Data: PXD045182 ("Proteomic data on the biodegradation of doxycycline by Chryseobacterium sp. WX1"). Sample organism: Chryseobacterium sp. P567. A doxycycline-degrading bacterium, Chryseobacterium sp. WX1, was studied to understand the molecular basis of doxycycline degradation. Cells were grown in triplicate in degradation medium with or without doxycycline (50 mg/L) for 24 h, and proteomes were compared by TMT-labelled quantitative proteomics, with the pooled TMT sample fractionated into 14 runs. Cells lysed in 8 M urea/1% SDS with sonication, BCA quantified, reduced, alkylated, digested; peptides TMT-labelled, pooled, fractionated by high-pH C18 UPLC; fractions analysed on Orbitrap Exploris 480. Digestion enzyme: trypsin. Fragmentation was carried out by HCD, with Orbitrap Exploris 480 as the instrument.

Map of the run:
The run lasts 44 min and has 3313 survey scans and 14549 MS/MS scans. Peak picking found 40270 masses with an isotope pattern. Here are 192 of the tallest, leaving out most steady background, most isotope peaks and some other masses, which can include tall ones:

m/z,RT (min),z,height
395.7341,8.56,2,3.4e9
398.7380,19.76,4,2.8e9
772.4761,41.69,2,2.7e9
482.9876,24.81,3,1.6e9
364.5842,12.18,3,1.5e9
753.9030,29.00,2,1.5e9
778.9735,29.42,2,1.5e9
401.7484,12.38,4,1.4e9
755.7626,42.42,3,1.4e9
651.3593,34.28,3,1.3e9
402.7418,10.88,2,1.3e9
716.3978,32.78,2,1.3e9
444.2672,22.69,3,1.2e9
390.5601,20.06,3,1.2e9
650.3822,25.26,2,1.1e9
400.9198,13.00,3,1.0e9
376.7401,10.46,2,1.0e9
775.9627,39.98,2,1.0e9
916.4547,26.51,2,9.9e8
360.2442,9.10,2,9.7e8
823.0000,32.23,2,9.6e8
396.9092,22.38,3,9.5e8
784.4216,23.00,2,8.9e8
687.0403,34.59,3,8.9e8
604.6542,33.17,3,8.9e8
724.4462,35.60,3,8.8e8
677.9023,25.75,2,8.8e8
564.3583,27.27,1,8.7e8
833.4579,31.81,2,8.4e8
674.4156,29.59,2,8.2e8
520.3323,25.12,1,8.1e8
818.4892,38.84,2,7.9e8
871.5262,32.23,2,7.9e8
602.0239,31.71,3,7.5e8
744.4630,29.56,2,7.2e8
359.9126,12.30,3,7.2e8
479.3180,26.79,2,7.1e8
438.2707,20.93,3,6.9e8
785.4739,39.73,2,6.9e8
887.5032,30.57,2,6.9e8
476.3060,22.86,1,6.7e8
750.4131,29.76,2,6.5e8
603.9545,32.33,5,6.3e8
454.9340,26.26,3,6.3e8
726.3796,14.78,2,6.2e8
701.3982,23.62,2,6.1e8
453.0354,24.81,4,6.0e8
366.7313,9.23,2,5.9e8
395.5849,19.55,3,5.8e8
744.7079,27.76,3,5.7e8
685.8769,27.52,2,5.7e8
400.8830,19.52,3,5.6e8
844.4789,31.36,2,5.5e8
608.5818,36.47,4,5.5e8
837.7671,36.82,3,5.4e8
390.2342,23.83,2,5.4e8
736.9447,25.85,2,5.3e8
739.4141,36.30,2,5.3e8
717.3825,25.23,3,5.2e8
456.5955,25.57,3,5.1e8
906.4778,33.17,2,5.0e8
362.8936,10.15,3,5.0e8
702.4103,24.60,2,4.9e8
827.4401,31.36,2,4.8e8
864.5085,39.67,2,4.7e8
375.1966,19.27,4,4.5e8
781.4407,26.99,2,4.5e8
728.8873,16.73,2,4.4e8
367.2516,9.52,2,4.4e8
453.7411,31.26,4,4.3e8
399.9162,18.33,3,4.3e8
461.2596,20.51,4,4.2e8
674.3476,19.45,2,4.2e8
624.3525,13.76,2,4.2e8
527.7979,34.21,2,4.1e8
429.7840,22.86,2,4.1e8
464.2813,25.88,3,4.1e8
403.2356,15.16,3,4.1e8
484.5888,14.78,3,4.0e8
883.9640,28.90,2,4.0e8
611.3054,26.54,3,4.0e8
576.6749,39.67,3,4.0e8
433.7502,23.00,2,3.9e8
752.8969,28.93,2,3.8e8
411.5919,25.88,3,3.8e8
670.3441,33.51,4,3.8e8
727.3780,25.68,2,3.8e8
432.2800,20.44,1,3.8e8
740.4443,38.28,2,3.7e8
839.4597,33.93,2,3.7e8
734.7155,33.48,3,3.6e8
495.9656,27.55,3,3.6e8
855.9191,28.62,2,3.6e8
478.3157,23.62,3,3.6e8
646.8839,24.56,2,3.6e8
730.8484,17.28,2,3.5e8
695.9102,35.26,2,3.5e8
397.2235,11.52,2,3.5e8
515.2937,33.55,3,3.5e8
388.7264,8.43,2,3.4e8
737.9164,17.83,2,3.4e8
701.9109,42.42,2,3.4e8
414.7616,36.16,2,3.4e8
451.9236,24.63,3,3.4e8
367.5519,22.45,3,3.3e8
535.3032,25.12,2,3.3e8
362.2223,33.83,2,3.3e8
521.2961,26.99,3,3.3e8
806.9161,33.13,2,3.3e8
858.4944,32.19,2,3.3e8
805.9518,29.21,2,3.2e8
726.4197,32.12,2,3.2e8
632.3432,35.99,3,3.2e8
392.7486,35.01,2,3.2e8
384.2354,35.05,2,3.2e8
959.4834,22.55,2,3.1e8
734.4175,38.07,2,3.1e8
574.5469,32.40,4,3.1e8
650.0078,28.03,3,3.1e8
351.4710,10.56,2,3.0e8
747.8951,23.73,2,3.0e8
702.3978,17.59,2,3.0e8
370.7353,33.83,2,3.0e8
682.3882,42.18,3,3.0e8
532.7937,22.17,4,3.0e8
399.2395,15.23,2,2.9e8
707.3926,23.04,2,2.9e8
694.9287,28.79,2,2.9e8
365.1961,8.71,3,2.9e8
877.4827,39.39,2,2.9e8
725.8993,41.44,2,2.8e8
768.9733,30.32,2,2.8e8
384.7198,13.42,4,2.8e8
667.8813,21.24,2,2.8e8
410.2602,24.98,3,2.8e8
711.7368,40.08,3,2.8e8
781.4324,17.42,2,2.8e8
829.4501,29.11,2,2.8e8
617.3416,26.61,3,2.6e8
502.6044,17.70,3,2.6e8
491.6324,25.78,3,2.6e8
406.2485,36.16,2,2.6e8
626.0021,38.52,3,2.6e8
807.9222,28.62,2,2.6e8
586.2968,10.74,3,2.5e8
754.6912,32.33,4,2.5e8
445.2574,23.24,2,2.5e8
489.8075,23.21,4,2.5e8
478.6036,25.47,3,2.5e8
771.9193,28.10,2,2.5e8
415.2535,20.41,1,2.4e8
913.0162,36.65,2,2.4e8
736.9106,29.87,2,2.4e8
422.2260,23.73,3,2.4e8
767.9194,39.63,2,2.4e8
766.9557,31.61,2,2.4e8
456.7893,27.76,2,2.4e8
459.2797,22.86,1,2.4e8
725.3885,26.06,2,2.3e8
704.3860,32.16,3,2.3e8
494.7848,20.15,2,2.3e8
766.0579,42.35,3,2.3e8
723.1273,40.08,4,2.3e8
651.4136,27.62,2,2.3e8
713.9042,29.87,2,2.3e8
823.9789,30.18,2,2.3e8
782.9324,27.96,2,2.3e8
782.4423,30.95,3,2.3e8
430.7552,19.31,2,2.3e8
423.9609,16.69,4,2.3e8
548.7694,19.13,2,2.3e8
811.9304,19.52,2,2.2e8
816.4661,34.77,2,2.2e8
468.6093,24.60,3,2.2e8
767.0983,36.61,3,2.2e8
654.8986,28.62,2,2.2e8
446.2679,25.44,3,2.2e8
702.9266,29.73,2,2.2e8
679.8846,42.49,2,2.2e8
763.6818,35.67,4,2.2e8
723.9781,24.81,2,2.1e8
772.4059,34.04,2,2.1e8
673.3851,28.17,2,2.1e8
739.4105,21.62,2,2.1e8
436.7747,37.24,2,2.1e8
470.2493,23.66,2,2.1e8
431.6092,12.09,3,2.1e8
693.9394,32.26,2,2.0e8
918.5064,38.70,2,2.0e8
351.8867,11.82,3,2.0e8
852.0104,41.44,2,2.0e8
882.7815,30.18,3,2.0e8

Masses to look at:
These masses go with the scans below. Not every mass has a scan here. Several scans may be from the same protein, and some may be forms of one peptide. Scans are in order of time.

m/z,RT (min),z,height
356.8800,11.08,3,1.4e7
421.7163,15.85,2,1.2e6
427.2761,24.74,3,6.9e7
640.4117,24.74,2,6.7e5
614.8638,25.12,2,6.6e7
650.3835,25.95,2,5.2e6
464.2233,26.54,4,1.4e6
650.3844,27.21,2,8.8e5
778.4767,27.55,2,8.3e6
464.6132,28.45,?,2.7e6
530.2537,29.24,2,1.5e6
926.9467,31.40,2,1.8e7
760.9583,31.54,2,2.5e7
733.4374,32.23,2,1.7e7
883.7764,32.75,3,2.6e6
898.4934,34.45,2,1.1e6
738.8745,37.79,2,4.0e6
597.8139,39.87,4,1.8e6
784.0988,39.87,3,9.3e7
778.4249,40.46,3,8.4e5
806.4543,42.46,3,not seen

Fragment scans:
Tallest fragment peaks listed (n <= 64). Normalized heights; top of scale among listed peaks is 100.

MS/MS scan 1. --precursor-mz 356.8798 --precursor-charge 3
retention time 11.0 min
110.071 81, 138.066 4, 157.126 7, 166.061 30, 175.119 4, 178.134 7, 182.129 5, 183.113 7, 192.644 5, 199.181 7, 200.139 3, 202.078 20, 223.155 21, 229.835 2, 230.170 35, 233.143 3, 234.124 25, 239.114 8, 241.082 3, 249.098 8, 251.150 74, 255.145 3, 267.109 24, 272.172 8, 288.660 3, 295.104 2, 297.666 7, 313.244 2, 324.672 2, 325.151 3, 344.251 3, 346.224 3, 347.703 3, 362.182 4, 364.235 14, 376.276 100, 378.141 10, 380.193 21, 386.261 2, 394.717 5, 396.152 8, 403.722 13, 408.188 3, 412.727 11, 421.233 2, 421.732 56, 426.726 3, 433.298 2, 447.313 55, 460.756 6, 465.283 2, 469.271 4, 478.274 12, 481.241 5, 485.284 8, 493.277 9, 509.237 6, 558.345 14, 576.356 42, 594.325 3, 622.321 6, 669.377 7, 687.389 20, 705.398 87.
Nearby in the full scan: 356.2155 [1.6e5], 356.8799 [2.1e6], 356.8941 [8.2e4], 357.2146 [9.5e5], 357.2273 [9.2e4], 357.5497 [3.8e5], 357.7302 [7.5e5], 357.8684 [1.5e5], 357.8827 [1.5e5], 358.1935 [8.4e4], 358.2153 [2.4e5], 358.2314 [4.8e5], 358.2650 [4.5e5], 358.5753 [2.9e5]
Assigned peaks: 376.28 [y1 +K[TMT6plex]]; 447.31 [y2 +A]; 576.36 [y3 +E]; 705.40 [y4 +E]; 421.73 [y5++ +H]; 478.27 [y6++ +L]; 364.24 [b3 +LLH]; 493.28 [b4 +E]; 622.32 [b5 +E]; 558.35 [y3-H2O]; 687.39 [y4-H2O]; 412.73 [y5-H2O++]; 469.27 [y6-H2O++]; 346.22 [b3-H2O]; 199.18 [a2]; 465.28 [a4]; 594.33 [a5]; 223.16 [internal LH-CO]; 239.11 [internal HE-CO]; 249.10 [internal HE-H2O]; 251.15 [internal LH]; 267.11 [internal HE]; 362.18 [internal LHE-H2O]; 378.14 [internal HEE-H2O]; 380.19 [internal LHE]; 396.15 [internal HEE]; 509.24 [internal LHEE]; 110.07 [Imm-H]; 230.17 [tag ion]
Peptide call: LLHEEAK[TMT6plex] (99%)
Protein: Electron transfer flavoprotein subunit beta (EU348_02610, A0A411DIA4, Chryseobacterium indologenes)

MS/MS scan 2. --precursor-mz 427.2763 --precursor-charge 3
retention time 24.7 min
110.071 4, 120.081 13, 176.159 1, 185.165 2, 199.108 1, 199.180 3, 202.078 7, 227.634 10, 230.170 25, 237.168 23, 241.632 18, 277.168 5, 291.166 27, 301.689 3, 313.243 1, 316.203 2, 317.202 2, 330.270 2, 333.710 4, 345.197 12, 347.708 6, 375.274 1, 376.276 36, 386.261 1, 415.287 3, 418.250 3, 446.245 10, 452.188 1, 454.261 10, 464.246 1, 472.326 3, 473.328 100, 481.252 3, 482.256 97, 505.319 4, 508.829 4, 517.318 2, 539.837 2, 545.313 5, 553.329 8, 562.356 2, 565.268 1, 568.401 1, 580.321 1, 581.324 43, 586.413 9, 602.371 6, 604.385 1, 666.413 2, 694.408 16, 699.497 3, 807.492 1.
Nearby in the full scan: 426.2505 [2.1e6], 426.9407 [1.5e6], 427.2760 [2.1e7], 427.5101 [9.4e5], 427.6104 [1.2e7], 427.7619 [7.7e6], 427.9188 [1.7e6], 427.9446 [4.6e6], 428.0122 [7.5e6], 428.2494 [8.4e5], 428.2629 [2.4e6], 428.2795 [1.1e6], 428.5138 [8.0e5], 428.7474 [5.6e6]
Assigned peaks: 376.28 [y1 +K[TMT6plex]]; 473.33 [y2 +P]; 237.17 [y2++]; 586.41 [y3 +L]; 699.50 [y4 +L]; 345.20 [b1 +[TMT6plex]-D]; 482.26 [b2 +H]; 241.63 [b2++]; 581.32 [b3 +V]; 291.17 [b3++]; 694.41 [b4 +L]; 347.71 [b4++]; 807.49 [b5 +L]; 568.40 [y3-H2O]; 464.25 [b2-H2O]; 317.20 [a1]; 454.26 [a2]; 553.33 [a3]; 666.41 [a4]; 110.07 [Imm-H]; 230.17 [tag ion]
Peptide call: [TMT6plex]-DHVLLPK[TMT6plex] (99%)
Protein: Aminotransferase class I and II (EU348_15475, A0A411DQ96, Chryseobacterium indologenes)

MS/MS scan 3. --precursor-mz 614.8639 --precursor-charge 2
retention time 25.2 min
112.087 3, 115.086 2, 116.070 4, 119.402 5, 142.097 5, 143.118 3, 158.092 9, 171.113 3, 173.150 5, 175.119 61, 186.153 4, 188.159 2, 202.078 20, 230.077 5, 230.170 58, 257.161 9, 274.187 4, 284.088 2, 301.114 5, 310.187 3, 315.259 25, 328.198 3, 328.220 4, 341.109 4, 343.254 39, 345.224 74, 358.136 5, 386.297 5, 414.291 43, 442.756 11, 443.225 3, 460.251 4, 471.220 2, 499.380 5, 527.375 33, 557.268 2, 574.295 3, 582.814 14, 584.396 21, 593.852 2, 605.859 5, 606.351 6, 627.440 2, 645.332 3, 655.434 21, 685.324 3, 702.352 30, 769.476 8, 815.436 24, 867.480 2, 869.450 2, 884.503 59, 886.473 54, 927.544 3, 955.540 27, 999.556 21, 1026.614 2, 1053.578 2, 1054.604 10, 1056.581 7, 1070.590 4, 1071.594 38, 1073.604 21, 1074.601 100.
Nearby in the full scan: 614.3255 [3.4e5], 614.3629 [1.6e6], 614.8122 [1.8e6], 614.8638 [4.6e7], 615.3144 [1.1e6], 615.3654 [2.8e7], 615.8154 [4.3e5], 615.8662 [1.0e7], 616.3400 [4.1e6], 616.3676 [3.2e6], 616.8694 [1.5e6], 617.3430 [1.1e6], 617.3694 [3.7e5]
Assigned peaks: 175.12 [y1 +R]; 274.19 [y2 +V]; 345.22 [y3 +A]; 460.25 [y4 +D]; 574.30 [y5 +N]; 645.33 [y6 +A]; 702.35 [y7 +G]; 815.44 [y8 +I]; 886.47 [y9 +A]; 343.25 [b1 +[TMT6plex]-L]; 414.29 [b2 +A]; 527.38 [b3 +I]; 584.40 [b4 +G]; 655.43 [b5 +A]; 769.48 [b6 +N]; 884.50 [b7 +D]; 955.54 [b8 +A]; 1054.60 [b9 +V]; 158.09 [y1-NH3]; 257.16 [y2-NH3]; 328.20 [y3-NH3]; 443.23 [y4-NH3]; 557.27 [y5-NH3]; 685.32 [y7-NH3]; 869.45 [y9-NH3]; 867.48 [b7-NH3]; 315.26 [a1]; 386.30 [a2]; 499.38 [a3]; 627.44 [a5]; 927.54 [a8]; 1026.61 [a9]; 605.86 [prec-H2O++]; 606.35 [prec-NH3++]; 143.12 [internal IG-CO]; 171.11 [internal IG]; 230.08 [internal ND]; 301.11 [internal AND]; 358.14 [internal GAND]; 112.09 [Imm-R-NH3]; 230.17 [tag ion]
Peptide call: [TMT6plex]-LAIGANDAVR (99%)
Protein: Electron transfer flavoprotein subunit beta (EU348_02610, A0A411DIA4, Chryseobacterium indologenes)

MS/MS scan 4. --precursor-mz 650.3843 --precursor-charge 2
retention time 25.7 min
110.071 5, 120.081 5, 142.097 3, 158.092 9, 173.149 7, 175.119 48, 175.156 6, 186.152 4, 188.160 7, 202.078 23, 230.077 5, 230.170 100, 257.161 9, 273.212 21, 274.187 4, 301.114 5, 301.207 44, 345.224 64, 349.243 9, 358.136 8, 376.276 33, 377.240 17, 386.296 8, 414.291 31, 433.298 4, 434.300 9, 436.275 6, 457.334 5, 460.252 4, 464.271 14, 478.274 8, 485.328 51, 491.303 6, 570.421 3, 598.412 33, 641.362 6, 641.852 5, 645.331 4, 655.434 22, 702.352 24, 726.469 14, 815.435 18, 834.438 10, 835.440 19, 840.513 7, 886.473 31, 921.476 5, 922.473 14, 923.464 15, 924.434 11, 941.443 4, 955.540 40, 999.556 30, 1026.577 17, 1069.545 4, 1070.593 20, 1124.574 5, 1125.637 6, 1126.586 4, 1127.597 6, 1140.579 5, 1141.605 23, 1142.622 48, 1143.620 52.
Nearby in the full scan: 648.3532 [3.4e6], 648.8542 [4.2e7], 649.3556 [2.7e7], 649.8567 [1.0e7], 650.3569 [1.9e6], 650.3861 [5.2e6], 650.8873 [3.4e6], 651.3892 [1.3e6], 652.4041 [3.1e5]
Against scan 3, this peptide measures about 71.04 Da heavier. The peaks in common include scan 3's y1, y2, y3, y4, y6, y7, y8 and y9. Shifted by that mass: that scan's b1 to 414.29 (b2 here), b2 to 485.33 (b3 here), b3 to 598.41 (b4 here), b4 to 655.43 (b5 here), b5 to 726.47 (b6 here).
Assigned peaks: 175.12 [y1 +R]; 274.19 [y2 +V]; 345.22 [y3 +A]; 460.25 [y4 +D]; 645.33 [y6 +AN]; 702.35 [y7 +G]; 815.44 [y8 +I]; 886.47 [y9 +A]; 999.56 [y10 +L]; 301.21 [b1 +[TMT6plex]-A]; 414.29 [b2 +L]; 485.33 [b3 +A]; 598.41 [b4 +I]; 655.43 [b5 +G]; 726.47 [b6 +A]; 840.51 [b7 +N]; 955.54 [b8 +D]; 1026.58 [b9 +A]; 1125.64 [b10 +V]; 158.09 [y1-NH3]; 257.16 [y2-NH3]; 273.21 [a1]; 386.30 [a2]; 457.33 [a3]; 570.42 [a4]; 230.08 [internal ND]; 301.11 [internal AND]; 358.14 [internal GAND]; 230.17 [tag ion]
Peptide call: [TMT6plex]-ALAIGANDAVR (99%)
Protein: Electron transfer flavoprotein subunit beta (EU348_02610, A0A411DIA4, Chryseobacterium indologenes)

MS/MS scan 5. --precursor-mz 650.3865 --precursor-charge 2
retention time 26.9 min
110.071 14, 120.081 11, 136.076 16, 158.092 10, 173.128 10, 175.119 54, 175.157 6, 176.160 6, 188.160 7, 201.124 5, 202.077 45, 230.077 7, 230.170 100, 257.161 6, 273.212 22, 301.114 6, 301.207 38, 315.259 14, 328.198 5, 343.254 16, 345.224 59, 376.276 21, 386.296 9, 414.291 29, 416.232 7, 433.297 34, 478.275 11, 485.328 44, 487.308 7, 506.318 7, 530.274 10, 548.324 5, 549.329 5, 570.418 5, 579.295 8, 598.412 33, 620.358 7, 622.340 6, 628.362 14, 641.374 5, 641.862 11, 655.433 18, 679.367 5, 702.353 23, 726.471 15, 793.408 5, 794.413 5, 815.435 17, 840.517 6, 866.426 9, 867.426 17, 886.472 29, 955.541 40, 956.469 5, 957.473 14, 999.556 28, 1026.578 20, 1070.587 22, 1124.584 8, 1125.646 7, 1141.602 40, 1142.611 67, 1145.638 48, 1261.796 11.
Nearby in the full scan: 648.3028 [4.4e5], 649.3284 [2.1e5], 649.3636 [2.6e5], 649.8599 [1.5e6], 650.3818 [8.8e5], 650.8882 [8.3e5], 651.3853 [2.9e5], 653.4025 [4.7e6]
Same precursor as scan 4. Shared peaks include scan 4's b9, b10, y1, y3, y7, y8, y9 and y10.
Assigned peaks: 175.12 [y1 +R]; 345.22 [y3 +AV]; 702.35 [y7]; 815.44 [y8 +I]; 886.47 [y9 +A]; 999.56 [y10 +L]; 301.21 [b1 +[TMT6plex]-A]; 414.29 [b2 +L]; 485.33 [b3 +A]; 598.41 [b4 +I]; 655.43 [b5 +G]; 726.47 [b6 +A]; 840.52 [b7 +N]; 955.54 [b8 +D]; 1026.58 [b9 +A]; 1125.65 [b10 +V]; 158.09 [y1-NH3]; 257.16 [y2-NH3]; 328.20 [y3-NH3]; 273.21 [a1]; 386.30 [a2]; 570.42 [a4]; 641.37 [prec-H2O++]; 230.08 [internal ND]; 301.11 [internal AND]; 230.17 [tag ion]
Peptide call: [TMT6plex]-ALAIGANDAVR (90%)
Protein: Electron transfer flavoprotein subunit beta (EU348_02610, A0A411DIA4, Chryseobacterium indologenes)

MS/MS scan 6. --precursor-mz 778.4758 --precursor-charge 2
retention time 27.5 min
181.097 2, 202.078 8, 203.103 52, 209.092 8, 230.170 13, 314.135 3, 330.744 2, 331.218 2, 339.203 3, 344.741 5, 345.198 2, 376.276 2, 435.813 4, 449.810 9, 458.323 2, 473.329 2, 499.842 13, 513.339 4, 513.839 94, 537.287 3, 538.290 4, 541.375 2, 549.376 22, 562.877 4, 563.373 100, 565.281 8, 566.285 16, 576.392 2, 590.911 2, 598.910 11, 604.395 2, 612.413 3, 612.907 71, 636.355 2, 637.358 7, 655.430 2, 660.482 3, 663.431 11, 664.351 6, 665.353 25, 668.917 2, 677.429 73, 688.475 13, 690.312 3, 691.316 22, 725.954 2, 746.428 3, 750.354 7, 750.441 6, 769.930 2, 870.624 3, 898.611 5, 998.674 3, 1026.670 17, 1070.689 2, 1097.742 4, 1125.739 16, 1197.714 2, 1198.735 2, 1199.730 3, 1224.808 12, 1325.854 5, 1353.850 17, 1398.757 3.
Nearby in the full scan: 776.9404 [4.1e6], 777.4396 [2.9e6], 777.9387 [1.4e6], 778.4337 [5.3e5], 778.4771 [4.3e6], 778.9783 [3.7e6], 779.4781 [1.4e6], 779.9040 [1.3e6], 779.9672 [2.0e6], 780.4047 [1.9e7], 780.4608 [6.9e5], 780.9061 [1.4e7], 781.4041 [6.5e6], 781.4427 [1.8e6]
Assigned peaks: 203.10 [y2 +PS]; 331.22 [b1 +[TMT6plex]-T]; 688.48 [b2 +K[TMT6plex]]; 898.61 [b4 +PL]; 1026.67 [b5 +Q]; 513.84 [b5++]; 1125.74 [b6 +V]; 563.37 [b6++]; 1224.81 [b7 +V]; 612.91 [b7++]; 1353.85 [b8 +E]; 677.43 [b8++]; 725.95 [b9++ +P]; 314.14 [y3-H2O]; 604.40 [b7-NH3++]; 668.92 [b8-NH3++]; 660.48 [a2]; 998.67 [a5]; 1097.74 [a6]; 1325.85 [a8]; 339.20 [internal PLQ]; 230.17 [tag ion]
Peptide call: [TMT6plex]-TK[TMT6plex]PLQVVEPS (99%)
Protein: Electron transfer flavoprotein subunit beta (EU348_02610, A0A411DIA4, Chryseobacterium indologenes)

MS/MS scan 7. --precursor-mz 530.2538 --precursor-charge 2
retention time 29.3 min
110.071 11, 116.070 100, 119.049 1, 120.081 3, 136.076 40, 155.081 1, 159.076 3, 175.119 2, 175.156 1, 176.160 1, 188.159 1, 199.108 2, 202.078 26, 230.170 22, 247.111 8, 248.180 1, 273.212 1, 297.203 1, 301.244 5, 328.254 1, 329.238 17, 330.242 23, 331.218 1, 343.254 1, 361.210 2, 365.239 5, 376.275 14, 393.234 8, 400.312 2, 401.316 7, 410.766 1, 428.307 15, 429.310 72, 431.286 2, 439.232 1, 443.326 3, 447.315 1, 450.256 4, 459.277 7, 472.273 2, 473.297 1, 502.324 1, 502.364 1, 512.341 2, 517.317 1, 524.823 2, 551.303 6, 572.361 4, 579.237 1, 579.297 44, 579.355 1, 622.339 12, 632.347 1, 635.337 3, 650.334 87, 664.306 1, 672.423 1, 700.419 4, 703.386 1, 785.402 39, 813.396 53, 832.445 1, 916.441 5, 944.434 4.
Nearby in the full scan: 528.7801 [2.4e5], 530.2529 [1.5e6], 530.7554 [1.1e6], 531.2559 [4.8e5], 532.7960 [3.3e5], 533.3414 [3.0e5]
Assigned peaks: 116.07 [y1 +P]; 247.11 [y2 +M]; 393.23 [b1 +[TMT6plex]-Y]; 450.26 [b2 +G]; 579.30 [b3 +E]; 650.33 [b4 +A]; 813.40 [b5 +Y]; 944.43 [b6 +M]; 365.24 [a1]; 551.30 [a3]; 622.34 [a4]; 785.40 [a5]; 916.44 [a6]; 136.08 [Imm-Y]; 230.17 [tag ion]
Peptide call: [TMT6plex]-YGEAYMP (98%)
Protein: UDP-N-acetylglucosamine 1-carboxyvinyltransferase (murA, A0A1Z3W4A5, Chryseobacterium indologenes)

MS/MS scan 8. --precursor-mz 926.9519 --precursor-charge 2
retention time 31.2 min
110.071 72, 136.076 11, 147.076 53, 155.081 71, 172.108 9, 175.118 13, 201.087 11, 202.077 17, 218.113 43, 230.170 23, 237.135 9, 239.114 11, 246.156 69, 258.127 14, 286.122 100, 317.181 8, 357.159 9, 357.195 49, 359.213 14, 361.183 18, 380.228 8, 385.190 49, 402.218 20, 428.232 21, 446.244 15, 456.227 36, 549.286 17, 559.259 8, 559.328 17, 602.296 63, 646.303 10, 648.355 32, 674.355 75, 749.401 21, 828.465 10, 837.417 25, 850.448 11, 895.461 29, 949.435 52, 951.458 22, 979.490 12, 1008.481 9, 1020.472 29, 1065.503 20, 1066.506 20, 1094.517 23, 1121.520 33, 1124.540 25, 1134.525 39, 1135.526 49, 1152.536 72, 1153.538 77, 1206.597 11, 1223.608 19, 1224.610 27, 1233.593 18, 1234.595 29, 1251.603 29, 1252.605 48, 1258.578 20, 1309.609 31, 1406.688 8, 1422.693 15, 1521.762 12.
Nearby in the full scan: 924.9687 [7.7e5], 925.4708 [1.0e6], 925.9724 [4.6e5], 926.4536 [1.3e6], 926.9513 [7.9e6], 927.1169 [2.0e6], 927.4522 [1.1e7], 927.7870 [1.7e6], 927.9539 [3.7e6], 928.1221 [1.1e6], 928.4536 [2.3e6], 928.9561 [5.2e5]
Assigned peaks: 147.08 [y1 +Q]; 218.11 [y2 +A]; 317.18 [y3 +V]; 602.30 [y6 +PGM]; 359.21 [b1 +[TMT6plex]-E]; 446.24 [b2 +S]; 559.33 [b3 +I]; 674.36 [b4 +D]; 837.42 [b5 +Y]; 951.46 [b6 +N]; 1008.48 [b7 +G]; 1065.50 [b8 +G]; 1152.54 [b9 +S]; 1251.60 [b10 +V]; 201.09 [y2-NH3]; 428.23 [b2-H2O]; 1134.53 [b9-H2O]; 1233.59 [b10-H2O]; 1124.54 [a9]; 1223.61 [a10]; 286.12 [internal PGM]; 385.19 [internal VPGM]; 456.23 [internal PGMVA]; 136.08 [Imm-Y]; 230.17 [tag ion]; 1066.51 [b8 iso1]; 1135.53 [b9-H2O iso1]; 1153.54 [b9 iso1]; 1224.61 [a10 iso1]
Peptide call: [TMT6plex]-ESIDYNGGSVPGMVAQ (99%)
Protein: Electron transfer flavoprotein subunit beta (EU348_02610, A0A411DIA4, Chryseobacterium indologenes)

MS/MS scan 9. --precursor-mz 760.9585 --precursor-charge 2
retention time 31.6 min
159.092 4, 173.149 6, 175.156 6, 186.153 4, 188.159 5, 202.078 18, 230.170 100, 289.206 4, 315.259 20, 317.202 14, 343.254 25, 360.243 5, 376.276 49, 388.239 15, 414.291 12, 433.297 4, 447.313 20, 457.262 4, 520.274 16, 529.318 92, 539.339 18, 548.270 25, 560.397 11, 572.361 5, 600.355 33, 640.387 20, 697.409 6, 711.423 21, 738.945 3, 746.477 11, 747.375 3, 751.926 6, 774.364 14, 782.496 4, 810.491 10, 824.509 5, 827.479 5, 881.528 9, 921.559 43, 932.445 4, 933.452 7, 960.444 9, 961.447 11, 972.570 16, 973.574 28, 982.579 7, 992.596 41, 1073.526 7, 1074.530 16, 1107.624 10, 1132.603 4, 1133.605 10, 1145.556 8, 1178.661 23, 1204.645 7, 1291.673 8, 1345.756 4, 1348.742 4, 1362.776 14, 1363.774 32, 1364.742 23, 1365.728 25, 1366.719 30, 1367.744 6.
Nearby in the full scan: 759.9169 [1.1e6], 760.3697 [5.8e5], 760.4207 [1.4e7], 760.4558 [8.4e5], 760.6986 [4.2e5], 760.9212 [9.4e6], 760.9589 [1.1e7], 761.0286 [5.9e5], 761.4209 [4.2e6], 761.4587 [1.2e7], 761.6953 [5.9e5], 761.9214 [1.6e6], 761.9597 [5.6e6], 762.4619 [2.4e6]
Assigned peaks: 376.28 [y1 +K[TMT6plex]]; 539.34 [y2 +Y]; 640.39 [y3 +T]; 711.42 [y4 +A]; 824.51 [y5 +I]; 921.56 [y6 +P]; 992.60 [y7 +A]; 1107.62 [y8 +D]; 1178.66 [y9 +A]; 343.25 [b1 +[TMT6plex]-I]; 414.29 [b2 +A]; 529.32 [b3 +D]; 600.36 [b4 +A]; 697.41 [b5 +P]; 810.49 [b6 +I]; 881.53 [b7 +A]; 982.58 [b8 +T]; 315.26 [a1]; 572.36 [a4]; 782.50 [a6]; 230.17 [tag ion]
Peptide call: [TMT6plex]-IADAPIATYK[TMT6plex] (99%)
Protein: DNA topoisomerase 1 (topA, A0A411DNY2, Chryseobacterium indologenes)

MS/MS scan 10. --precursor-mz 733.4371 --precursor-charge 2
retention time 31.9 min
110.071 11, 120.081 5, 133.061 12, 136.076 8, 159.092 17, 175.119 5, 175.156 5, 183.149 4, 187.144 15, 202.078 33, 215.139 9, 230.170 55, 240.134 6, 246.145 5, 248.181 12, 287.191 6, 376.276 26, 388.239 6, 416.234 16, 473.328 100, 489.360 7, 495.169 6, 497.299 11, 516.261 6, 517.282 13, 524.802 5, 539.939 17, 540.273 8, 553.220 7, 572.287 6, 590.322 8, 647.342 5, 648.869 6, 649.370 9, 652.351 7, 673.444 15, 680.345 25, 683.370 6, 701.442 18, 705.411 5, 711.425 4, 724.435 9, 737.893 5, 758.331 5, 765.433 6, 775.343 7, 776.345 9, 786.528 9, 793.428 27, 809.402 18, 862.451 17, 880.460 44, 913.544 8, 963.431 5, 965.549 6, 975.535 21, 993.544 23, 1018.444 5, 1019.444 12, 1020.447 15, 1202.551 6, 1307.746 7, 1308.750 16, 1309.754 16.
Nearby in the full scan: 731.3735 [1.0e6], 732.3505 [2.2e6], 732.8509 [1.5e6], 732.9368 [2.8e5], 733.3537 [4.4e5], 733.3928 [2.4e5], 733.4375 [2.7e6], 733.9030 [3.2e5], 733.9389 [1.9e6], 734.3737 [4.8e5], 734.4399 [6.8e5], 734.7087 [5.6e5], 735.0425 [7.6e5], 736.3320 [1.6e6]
Assigned peaks: 376.28 [y1 +K[TMT6plex]]; 473.33 [y2 +P]; 673.44 [y4 +SI]; 786.53 [y5 +I]; 287.19 [b1 +[TMT6plex]-G]; 416.23 [b2 +E]; 517.28 [b3 +T]; 680.35 [b4 +Y]; 793.43 [b5 +I]; 880.46 [b6 +S]; 993.54 [b7 +I]; 862.45 [b6-H2O]; 975.54 [b7-H2O]; 388.24 [a2]; 652.35 [a4]; 765.43 [a5]; 965.55 [a7]; 724.44 [prec-H2O++]; 136.08 [Imm-Y]; 230.17 [tag ion]
Peptide call: [TMT6plex]-GETYISIPK[TMT6plex] (99%)
Protein: DNA topoisomerase 1 (topA, A0A411DNY2, Chryseobacterium indologenes)

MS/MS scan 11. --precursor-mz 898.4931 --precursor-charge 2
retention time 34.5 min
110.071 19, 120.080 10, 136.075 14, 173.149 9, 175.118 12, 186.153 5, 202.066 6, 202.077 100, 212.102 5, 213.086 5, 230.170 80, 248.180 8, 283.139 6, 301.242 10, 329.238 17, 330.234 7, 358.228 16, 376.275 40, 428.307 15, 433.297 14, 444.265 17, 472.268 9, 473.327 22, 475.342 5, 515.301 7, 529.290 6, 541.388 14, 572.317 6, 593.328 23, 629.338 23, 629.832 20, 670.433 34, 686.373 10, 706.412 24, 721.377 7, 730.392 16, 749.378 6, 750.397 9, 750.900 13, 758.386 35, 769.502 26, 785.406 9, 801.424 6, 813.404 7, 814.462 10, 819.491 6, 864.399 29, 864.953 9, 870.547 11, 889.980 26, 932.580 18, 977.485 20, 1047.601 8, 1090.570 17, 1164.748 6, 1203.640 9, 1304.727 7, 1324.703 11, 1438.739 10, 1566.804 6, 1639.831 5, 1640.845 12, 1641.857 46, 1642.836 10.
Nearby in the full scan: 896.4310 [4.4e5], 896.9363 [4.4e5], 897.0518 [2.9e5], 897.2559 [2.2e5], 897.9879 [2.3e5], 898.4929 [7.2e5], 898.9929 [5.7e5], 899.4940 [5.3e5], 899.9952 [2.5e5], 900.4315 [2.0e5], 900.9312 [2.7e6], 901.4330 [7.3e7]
Assigned peaks: 376.28 [y1 +K[TMT6plex]]; 433.30 [y2 +G]; 593.33 [y3 +C[Carbamidomethyl]]; 706.41 [y4 +L]; 819.49 [y5 +I]; 932.58 [y6 +L]; 1047.60 [y7 +D]; 1324.70 [y10 +GGY]; 1438.74 [y11 +N]; 358.23 [b1 +[TMT6plex]-Q]; 472.27 [b2 +N]; 529.29 [b3 +G]; 749.38 [b5 +GY]; 864.40 [b6 +D]; 977.49 [b7 +L]; 1090.57 [b8 +I]; 1203.64 [b9 +L]; 515.30 [y7-H2O++]; 330.23 [a1]; 721.38 [a5]; 889.98 [prec-NH3++]; 136.08 [Imm-Y]; 230.17 [tag ion]
Peptide call: [TMT6plex]-QNGGYDLILC[Carbamidomethyl]GK[TMT6plex] (99%)
Protein: Electron transfer flavoprotein subunit beta (EU348_02610, A0A411DIA4, Chryseobacterium indologenes)

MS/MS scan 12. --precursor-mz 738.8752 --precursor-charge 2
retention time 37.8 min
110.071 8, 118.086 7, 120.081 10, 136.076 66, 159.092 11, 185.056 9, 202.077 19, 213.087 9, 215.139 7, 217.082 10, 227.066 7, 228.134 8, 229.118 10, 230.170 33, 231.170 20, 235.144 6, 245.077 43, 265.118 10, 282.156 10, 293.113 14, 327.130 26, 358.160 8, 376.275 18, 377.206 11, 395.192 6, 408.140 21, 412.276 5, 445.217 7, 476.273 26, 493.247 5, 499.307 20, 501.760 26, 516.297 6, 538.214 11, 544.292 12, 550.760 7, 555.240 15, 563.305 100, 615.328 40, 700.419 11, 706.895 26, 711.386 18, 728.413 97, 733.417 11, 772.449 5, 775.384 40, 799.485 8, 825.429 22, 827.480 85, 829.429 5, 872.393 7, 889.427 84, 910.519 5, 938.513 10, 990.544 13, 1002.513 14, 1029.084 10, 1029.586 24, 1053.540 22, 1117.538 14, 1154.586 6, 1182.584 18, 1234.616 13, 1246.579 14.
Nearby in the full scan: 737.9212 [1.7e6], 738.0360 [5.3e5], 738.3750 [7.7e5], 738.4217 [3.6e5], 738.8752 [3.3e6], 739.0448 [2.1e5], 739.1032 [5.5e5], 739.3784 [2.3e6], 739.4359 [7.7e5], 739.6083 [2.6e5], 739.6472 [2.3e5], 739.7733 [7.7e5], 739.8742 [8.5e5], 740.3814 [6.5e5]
Assigned peaks: 118.09 [y1 +V]; 231.17 [y2 +L]; 377.21 [b1 +[TMT6plex]-M[Oxidation]]; 476.27 [b2 +V]; 563.31 [b3 +S]; 775.38 [b5 +PD]; 889.43 [b6 +N]; 1002.51 [b7 +L]; 1117.54 [b8 +D]; 1246.58 [b9 +E]; 412.28 [b2-CH4SO]; 499.31 [b3-CH4SO]; 711.39 [b5-CH4SO]; 825.43 [b6-CH4SO]; 872.39 [b6-NH3]; 938.51 [b7-CH4SO]; 1053.54 [b8-CH4SO]; 1182.58 [b9-CH4SO]; 327.13 [internal PDN]; 358.16 [internal LDE]; 555.24 [internal PDNLD]; 230.17 [tag ion]
Peptide call: [TMT6plex]-M[Oxidation]VSPDNLDELV (99%)
Protein: Electron transfer flavoprotein subunit beta (EU348_02610, A0A411DIA4, Chryseobacterium indologenes)

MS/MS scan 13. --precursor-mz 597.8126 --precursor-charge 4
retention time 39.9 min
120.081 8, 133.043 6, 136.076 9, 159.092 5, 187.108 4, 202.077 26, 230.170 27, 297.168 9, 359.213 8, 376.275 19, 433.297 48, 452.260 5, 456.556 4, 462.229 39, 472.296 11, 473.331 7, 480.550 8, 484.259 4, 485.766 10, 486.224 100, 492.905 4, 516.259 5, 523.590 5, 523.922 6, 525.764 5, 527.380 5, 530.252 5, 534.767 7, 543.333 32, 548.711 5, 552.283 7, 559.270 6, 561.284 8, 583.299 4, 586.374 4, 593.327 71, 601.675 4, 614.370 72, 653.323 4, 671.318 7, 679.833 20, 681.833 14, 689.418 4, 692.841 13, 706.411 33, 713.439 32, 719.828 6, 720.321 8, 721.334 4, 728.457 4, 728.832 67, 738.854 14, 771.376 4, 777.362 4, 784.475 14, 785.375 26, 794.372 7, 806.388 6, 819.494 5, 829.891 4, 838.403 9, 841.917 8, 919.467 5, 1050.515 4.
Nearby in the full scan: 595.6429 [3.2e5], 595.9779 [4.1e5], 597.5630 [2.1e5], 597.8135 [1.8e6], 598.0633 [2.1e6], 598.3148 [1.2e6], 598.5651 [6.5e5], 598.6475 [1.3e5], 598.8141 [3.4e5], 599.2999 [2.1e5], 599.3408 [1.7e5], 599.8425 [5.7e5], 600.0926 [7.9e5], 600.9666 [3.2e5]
Against scan 11, this peptide measures about 592.25 Da heavier. Recurring here: scan 11's y1, y2, y3, y4 and y5.
Assigned peaks: 376.28 [y1 +K[TMT6plex]]; 433.30 [y2 +G]; 593.33 [y3 +C[Carbamidomethyl]]; 297.17 [y3++]; 706.41 [y4 +L]; 819.49 [y5 +I]; 653.32 [y9++]; 681.83 [y10++ +G]; 738.85 [y11++ +N]; 838.40 [y13++ +AQ]; 462.23 [y15++++ +AV]; 359.21 [b1 +[TMT6plex]-E]; 472.30 [b2 +I]; 543.33 [b3 +A]; 614.37 [b4 +A]; 713.44 [b5 +V]; 784.48 [b6 +A]; 534.77 [y7-NH3++]; 794.37 [y12-NH3++]; 829.89 [y13-NH3++]; 586.37 [a4]; 133.04 [Imm-C(cam)]; 136.08 [Imm-Y]; 230.17 [tag ion]
Peptide call: [TMT6plex]-EIAAVAQNGGYDLILC[Carbamidomethyl]GK[TMT6plex], carrying a calcium ion in place of two protons (+37.947 Da) at an undetermined site (90%)
Protein: Electron transfer flavoprotein subunit beta (EU348_02610, A0A411DIA4, Chryseobacterium indologenes)

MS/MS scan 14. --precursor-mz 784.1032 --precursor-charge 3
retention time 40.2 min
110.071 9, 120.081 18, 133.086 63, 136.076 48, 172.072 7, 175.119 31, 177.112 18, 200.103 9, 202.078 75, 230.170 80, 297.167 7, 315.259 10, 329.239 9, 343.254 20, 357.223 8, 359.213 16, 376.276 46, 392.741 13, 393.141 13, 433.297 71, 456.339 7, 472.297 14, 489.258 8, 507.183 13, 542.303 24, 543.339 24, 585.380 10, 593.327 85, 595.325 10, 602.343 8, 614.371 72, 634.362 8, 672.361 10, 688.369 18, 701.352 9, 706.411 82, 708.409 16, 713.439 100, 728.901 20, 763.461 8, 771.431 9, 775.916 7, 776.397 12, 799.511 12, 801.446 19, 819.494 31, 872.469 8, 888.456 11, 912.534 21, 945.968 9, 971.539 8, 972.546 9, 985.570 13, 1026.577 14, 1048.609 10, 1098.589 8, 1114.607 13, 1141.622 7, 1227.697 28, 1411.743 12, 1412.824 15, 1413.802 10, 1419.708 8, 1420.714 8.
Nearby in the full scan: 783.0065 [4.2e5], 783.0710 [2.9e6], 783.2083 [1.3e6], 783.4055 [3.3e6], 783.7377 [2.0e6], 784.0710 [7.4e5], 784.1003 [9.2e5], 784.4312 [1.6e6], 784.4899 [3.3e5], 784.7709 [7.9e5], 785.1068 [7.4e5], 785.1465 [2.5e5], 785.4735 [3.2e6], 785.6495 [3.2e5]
Compared with scan 13, the neutral mass is about 37.93 Da lighter. Shared peaks include that scan's b4, b5, y1, y2, y3, y3++, y4 and y5.
Assigned peaks: 376.28 [y1 +K[TMT6plex]]; 433.30 [y2 +G]; 593.33 [y3 +C[Carbamidomethyl]]; 297.17 [y3++]; 706.41 [y4 +L]; 819.49 [y5 +I]; 359.21 [b1 +[TMT6plex]-E]; 472.30 [b2 +I]; 614.37 [b4 +AA]; 713.44 [b5 +V]; 912.53 [b7 +AQ]; 1026.58 [b8 +N]; 172.07 [internal NG]; 200.10 [internal AQ]; 393.14 [internal GGYD]; 136.08 [Imm-Y]; 230.17 [tag ion]
Peptide call: [TMT6plex]-EIAAVAQNGGYDLILC[Carbamidomethyl]GK[TMT6plex] (99%)
Protein: Electron transfer flavoprotein subunit beta (EU348_02610, A0A411DIA4, Chryseobacterium indologenes)

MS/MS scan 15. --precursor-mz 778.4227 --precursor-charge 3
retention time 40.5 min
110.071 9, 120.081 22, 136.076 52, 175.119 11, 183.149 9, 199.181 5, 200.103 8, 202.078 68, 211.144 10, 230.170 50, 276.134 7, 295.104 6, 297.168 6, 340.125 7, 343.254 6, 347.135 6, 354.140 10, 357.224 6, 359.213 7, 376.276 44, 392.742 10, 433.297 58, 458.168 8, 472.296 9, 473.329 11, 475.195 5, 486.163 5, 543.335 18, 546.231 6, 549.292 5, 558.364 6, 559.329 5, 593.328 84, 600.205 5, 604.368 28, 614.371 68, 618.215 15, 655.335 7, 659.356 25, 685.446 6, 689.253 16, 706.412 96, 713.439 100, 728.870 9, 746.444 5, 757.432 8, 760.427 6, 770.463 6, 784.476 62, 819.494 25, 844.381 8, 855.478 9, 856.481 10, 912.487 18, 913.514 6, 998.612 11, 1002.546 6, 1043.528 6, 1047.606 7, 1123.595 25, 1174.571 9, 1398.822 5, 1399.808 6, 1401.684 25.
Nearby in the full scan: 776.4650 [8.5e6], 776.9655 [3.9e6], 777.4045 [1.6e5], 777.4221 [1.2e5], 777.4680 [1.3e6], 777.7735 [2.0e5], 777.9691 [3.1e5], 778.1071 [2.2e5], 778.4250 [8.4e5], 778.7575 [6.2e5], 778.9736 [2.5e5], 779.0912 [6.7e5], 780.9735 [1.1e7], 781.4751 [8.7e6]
Assigned peaks: 376.28 [y1 +K[TMT6plex]]; 433.30 [y2 +G]; 593.33 [y3 +C[Carbamidomethyl]]; 297.17 [y3++]; 706.41 [y4 +L]; 819.49 [y5 +I]; 1047.61 [y7 +DL]; 359.21 [b1 +[TMT6plex]-E]; 472.30 [b2 +I]; 543.34 [b3 +A]; 614.37 [b4 +A]; 713.44 [b5 +V]; 784.48 [b6 +A]; 1123.60 [b10]; 1401.68 [b12 +YD]; 685.45 [a5]; 200.10 [internal AQ]; 340.13 [internal QN[Ammonia-loss]GG]; 354.14 [internal AQN[Ammonia-loss]G]; 136.08 [Imm-Y]; 230.17 [tag ion]
Peptide call: [TMT6plex]-EIAAVAQN[Ammonia-loss]GGYDLILC[Carbamidomethyl]GK[TMT6plex] (45%); else [TMT6plex]-EIAAVAQ[Ammonia-loss]NGGYDLILC[Carbamidomethyl]GK[TMT6plex] (25%)
The site of the modification is ambiguous.
Protein: Electron transfer flavoprotein subunit beta (EU348_02610, A0A411DIA4, Chryseobacterium indologenes), if the peptide is right

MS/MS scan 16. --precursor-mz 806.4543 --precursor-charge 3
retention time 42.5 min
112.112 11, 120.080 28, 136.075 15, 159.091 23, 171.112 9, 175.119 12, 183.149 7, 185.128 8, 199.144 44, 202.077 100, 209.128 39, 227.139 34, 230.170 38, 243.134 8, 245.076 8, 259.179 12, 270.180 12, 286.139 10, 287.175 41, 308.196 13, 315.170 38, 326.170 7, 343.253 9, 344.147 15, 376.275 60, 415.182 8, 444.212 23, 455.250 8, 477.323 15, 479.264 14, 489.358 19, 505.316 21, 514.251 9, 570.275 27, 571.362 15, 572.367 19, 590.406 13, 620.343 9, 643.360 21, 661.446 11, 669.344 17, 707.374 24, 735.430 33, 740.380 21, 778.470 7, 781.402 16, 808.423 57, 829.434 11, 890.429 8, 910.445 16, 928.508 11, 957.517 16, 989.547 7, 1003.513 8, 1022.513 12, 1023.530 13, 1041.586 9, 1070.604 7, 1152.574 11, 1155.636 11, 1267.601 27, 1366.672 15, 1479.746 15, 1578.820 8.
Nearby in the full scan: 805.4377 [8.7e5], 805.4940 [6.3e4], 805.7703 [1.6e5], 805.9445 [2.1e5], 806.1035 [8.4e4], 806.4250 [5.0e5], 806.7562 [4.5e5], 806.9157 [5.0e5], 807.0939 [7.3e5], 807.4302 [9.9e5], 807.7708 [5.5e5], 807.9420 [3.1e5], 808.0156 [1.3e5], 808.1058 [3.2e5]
Assigned peaks: 376.28 [y1 +K[TMT6plex]]; 477.32 [y2 +T]; 590.41 [y3 +L]; 661.45 [y4 +A]; 643.36 [b4]; 829.43 [b5 +W]; 928.51 [b6 +V]; 1041.59 [b7 +I]; 1155.64 [b8 +N]; 120.08 [Imm-F]; 159.09 [Imm-W]; 230.17 [tag ion]
Peptide call: [TMT6plex]-N[Deamidated]GIQWVINPLDEFALTK[TMT6plex] (95%)
Protein: Electron transfer flavoprotein subunit beta (EU348_02610, A0A411DIA4, Chryseobacterium indologenes)

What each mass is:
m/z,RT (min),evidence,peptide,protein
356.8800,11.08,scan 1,LLHEEAK[TMT6plex],Electron transfer flavoprotein subunit beta (A0A411DIA4)
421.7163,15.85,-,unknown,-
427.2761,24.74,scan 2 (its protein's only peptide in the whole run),[TMT6plex]-DHVLLPK[TMT6plex],Aminotransferase class I and II (A0A411DQ96) (rests on one peptide)
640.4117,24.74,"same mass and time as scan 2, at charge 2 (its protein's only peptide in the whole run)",[TMT6plex]-DHVLLPK[TMT6plex],Aminotransferase class I and II (A0A411DQ96) (rests on one peptide)
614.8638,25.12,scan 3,[TMT6plex]-LAIGANDAVR,Electron transfer flavoprotein subunit beta (A0A411DIA4)
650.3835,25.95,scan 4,[TMT6plex]-ALAIGANDAVR,Electron transfer flavoprotein subunit beta (A0A411DIA4)
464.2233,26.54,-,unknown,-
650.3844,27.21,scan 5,[TMT6plex]-ALAIGANDAVR,Electron transfer flavoprotein subunit beta (A0A411DIA4)
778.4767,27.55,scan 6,[TMT6plex]-TK[TMT6plex]PLQVVEPS,Electron transfer flavoprotein subunit beta (A0A411DIA4)
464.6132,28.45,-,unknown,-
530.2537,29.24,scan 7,[TMT6plex]-YGEAYMP,murA
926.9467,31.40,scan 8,[TMT6plex]-ESIDYNGGSVPGMVAQ,Electron transfer flavoprotein subunit beta (A0A411DIA4)
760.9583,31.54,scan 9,[TMT6plex]-IADAPIATYK[TMT6plex],topA
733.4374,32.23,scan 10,[TMT6plex]-GETYISIPK[TMT6plex],topA
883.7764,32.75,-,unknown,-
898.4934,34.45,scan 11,[TMT6plex]-QNGGYDLILC[Carbamidomethyl]GK[TMT6plex],Electron transfer flavoprotein subunit beta (A0A411DIA4)
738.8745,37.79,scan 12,[TMT6plex]-M[Oxidation]VSPDNLDELV,Electron transfer flavoprotein subunit beta (A0A411DIA4)
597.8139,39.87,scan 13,"[TMT6plex]-EIAAVAQNGGYDLILC[Carbamidomethyl]GK[TMT6plex] plus a calcium ion in place of two protons (+37.947 Da), site not determined",Electron transfer flavoprotein subunit beta (A0A411DIA4)
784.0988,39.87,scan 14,[TMT6plex]-EIAAVAQNGGYDLILC[Carbamidomethyl]GK[TMT6plex],Electron transfer flavoprotein subunit beta (A0A411DIA4)
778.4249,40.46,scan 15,[TMT6plex]-EIAAVAQN[Ammonia-loss]GGYDLILC[Carbamidomethyl]GK[TMT6plex] (only a guess),"Electron transfer flavoprotein subunit beta (A0A411DIA4), if the peptide is right"
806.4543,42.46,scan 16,[TMT6plex]-N[Deamidated]GIQWVINPLDEFALTK[TMT6plex],Electron transfer flavoprotein subunit beta (A0A411DIA4)

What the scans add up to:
- Scans 1, 3, 4, 5, 6, 8, 11, 12, 13, 14 and 16: 9 peptides of Electron transfer flavoprotein subunit beta (EU348_02610, A0A411DIA4, Chryseobacterium indologenes). These scans cover residues 29-45, 74-84, 98-131, 197-206, 228-238 and 240-246 of its 248 residues. Scan 15 may belong here too.
- Scans 9 and 10: 2 peptides of DNA topoisomerase 1 (topA, A0A411DNY2, Chryseobacterium indologenes). These scans cover residues 671-679 and 700-709 of its 858 residues.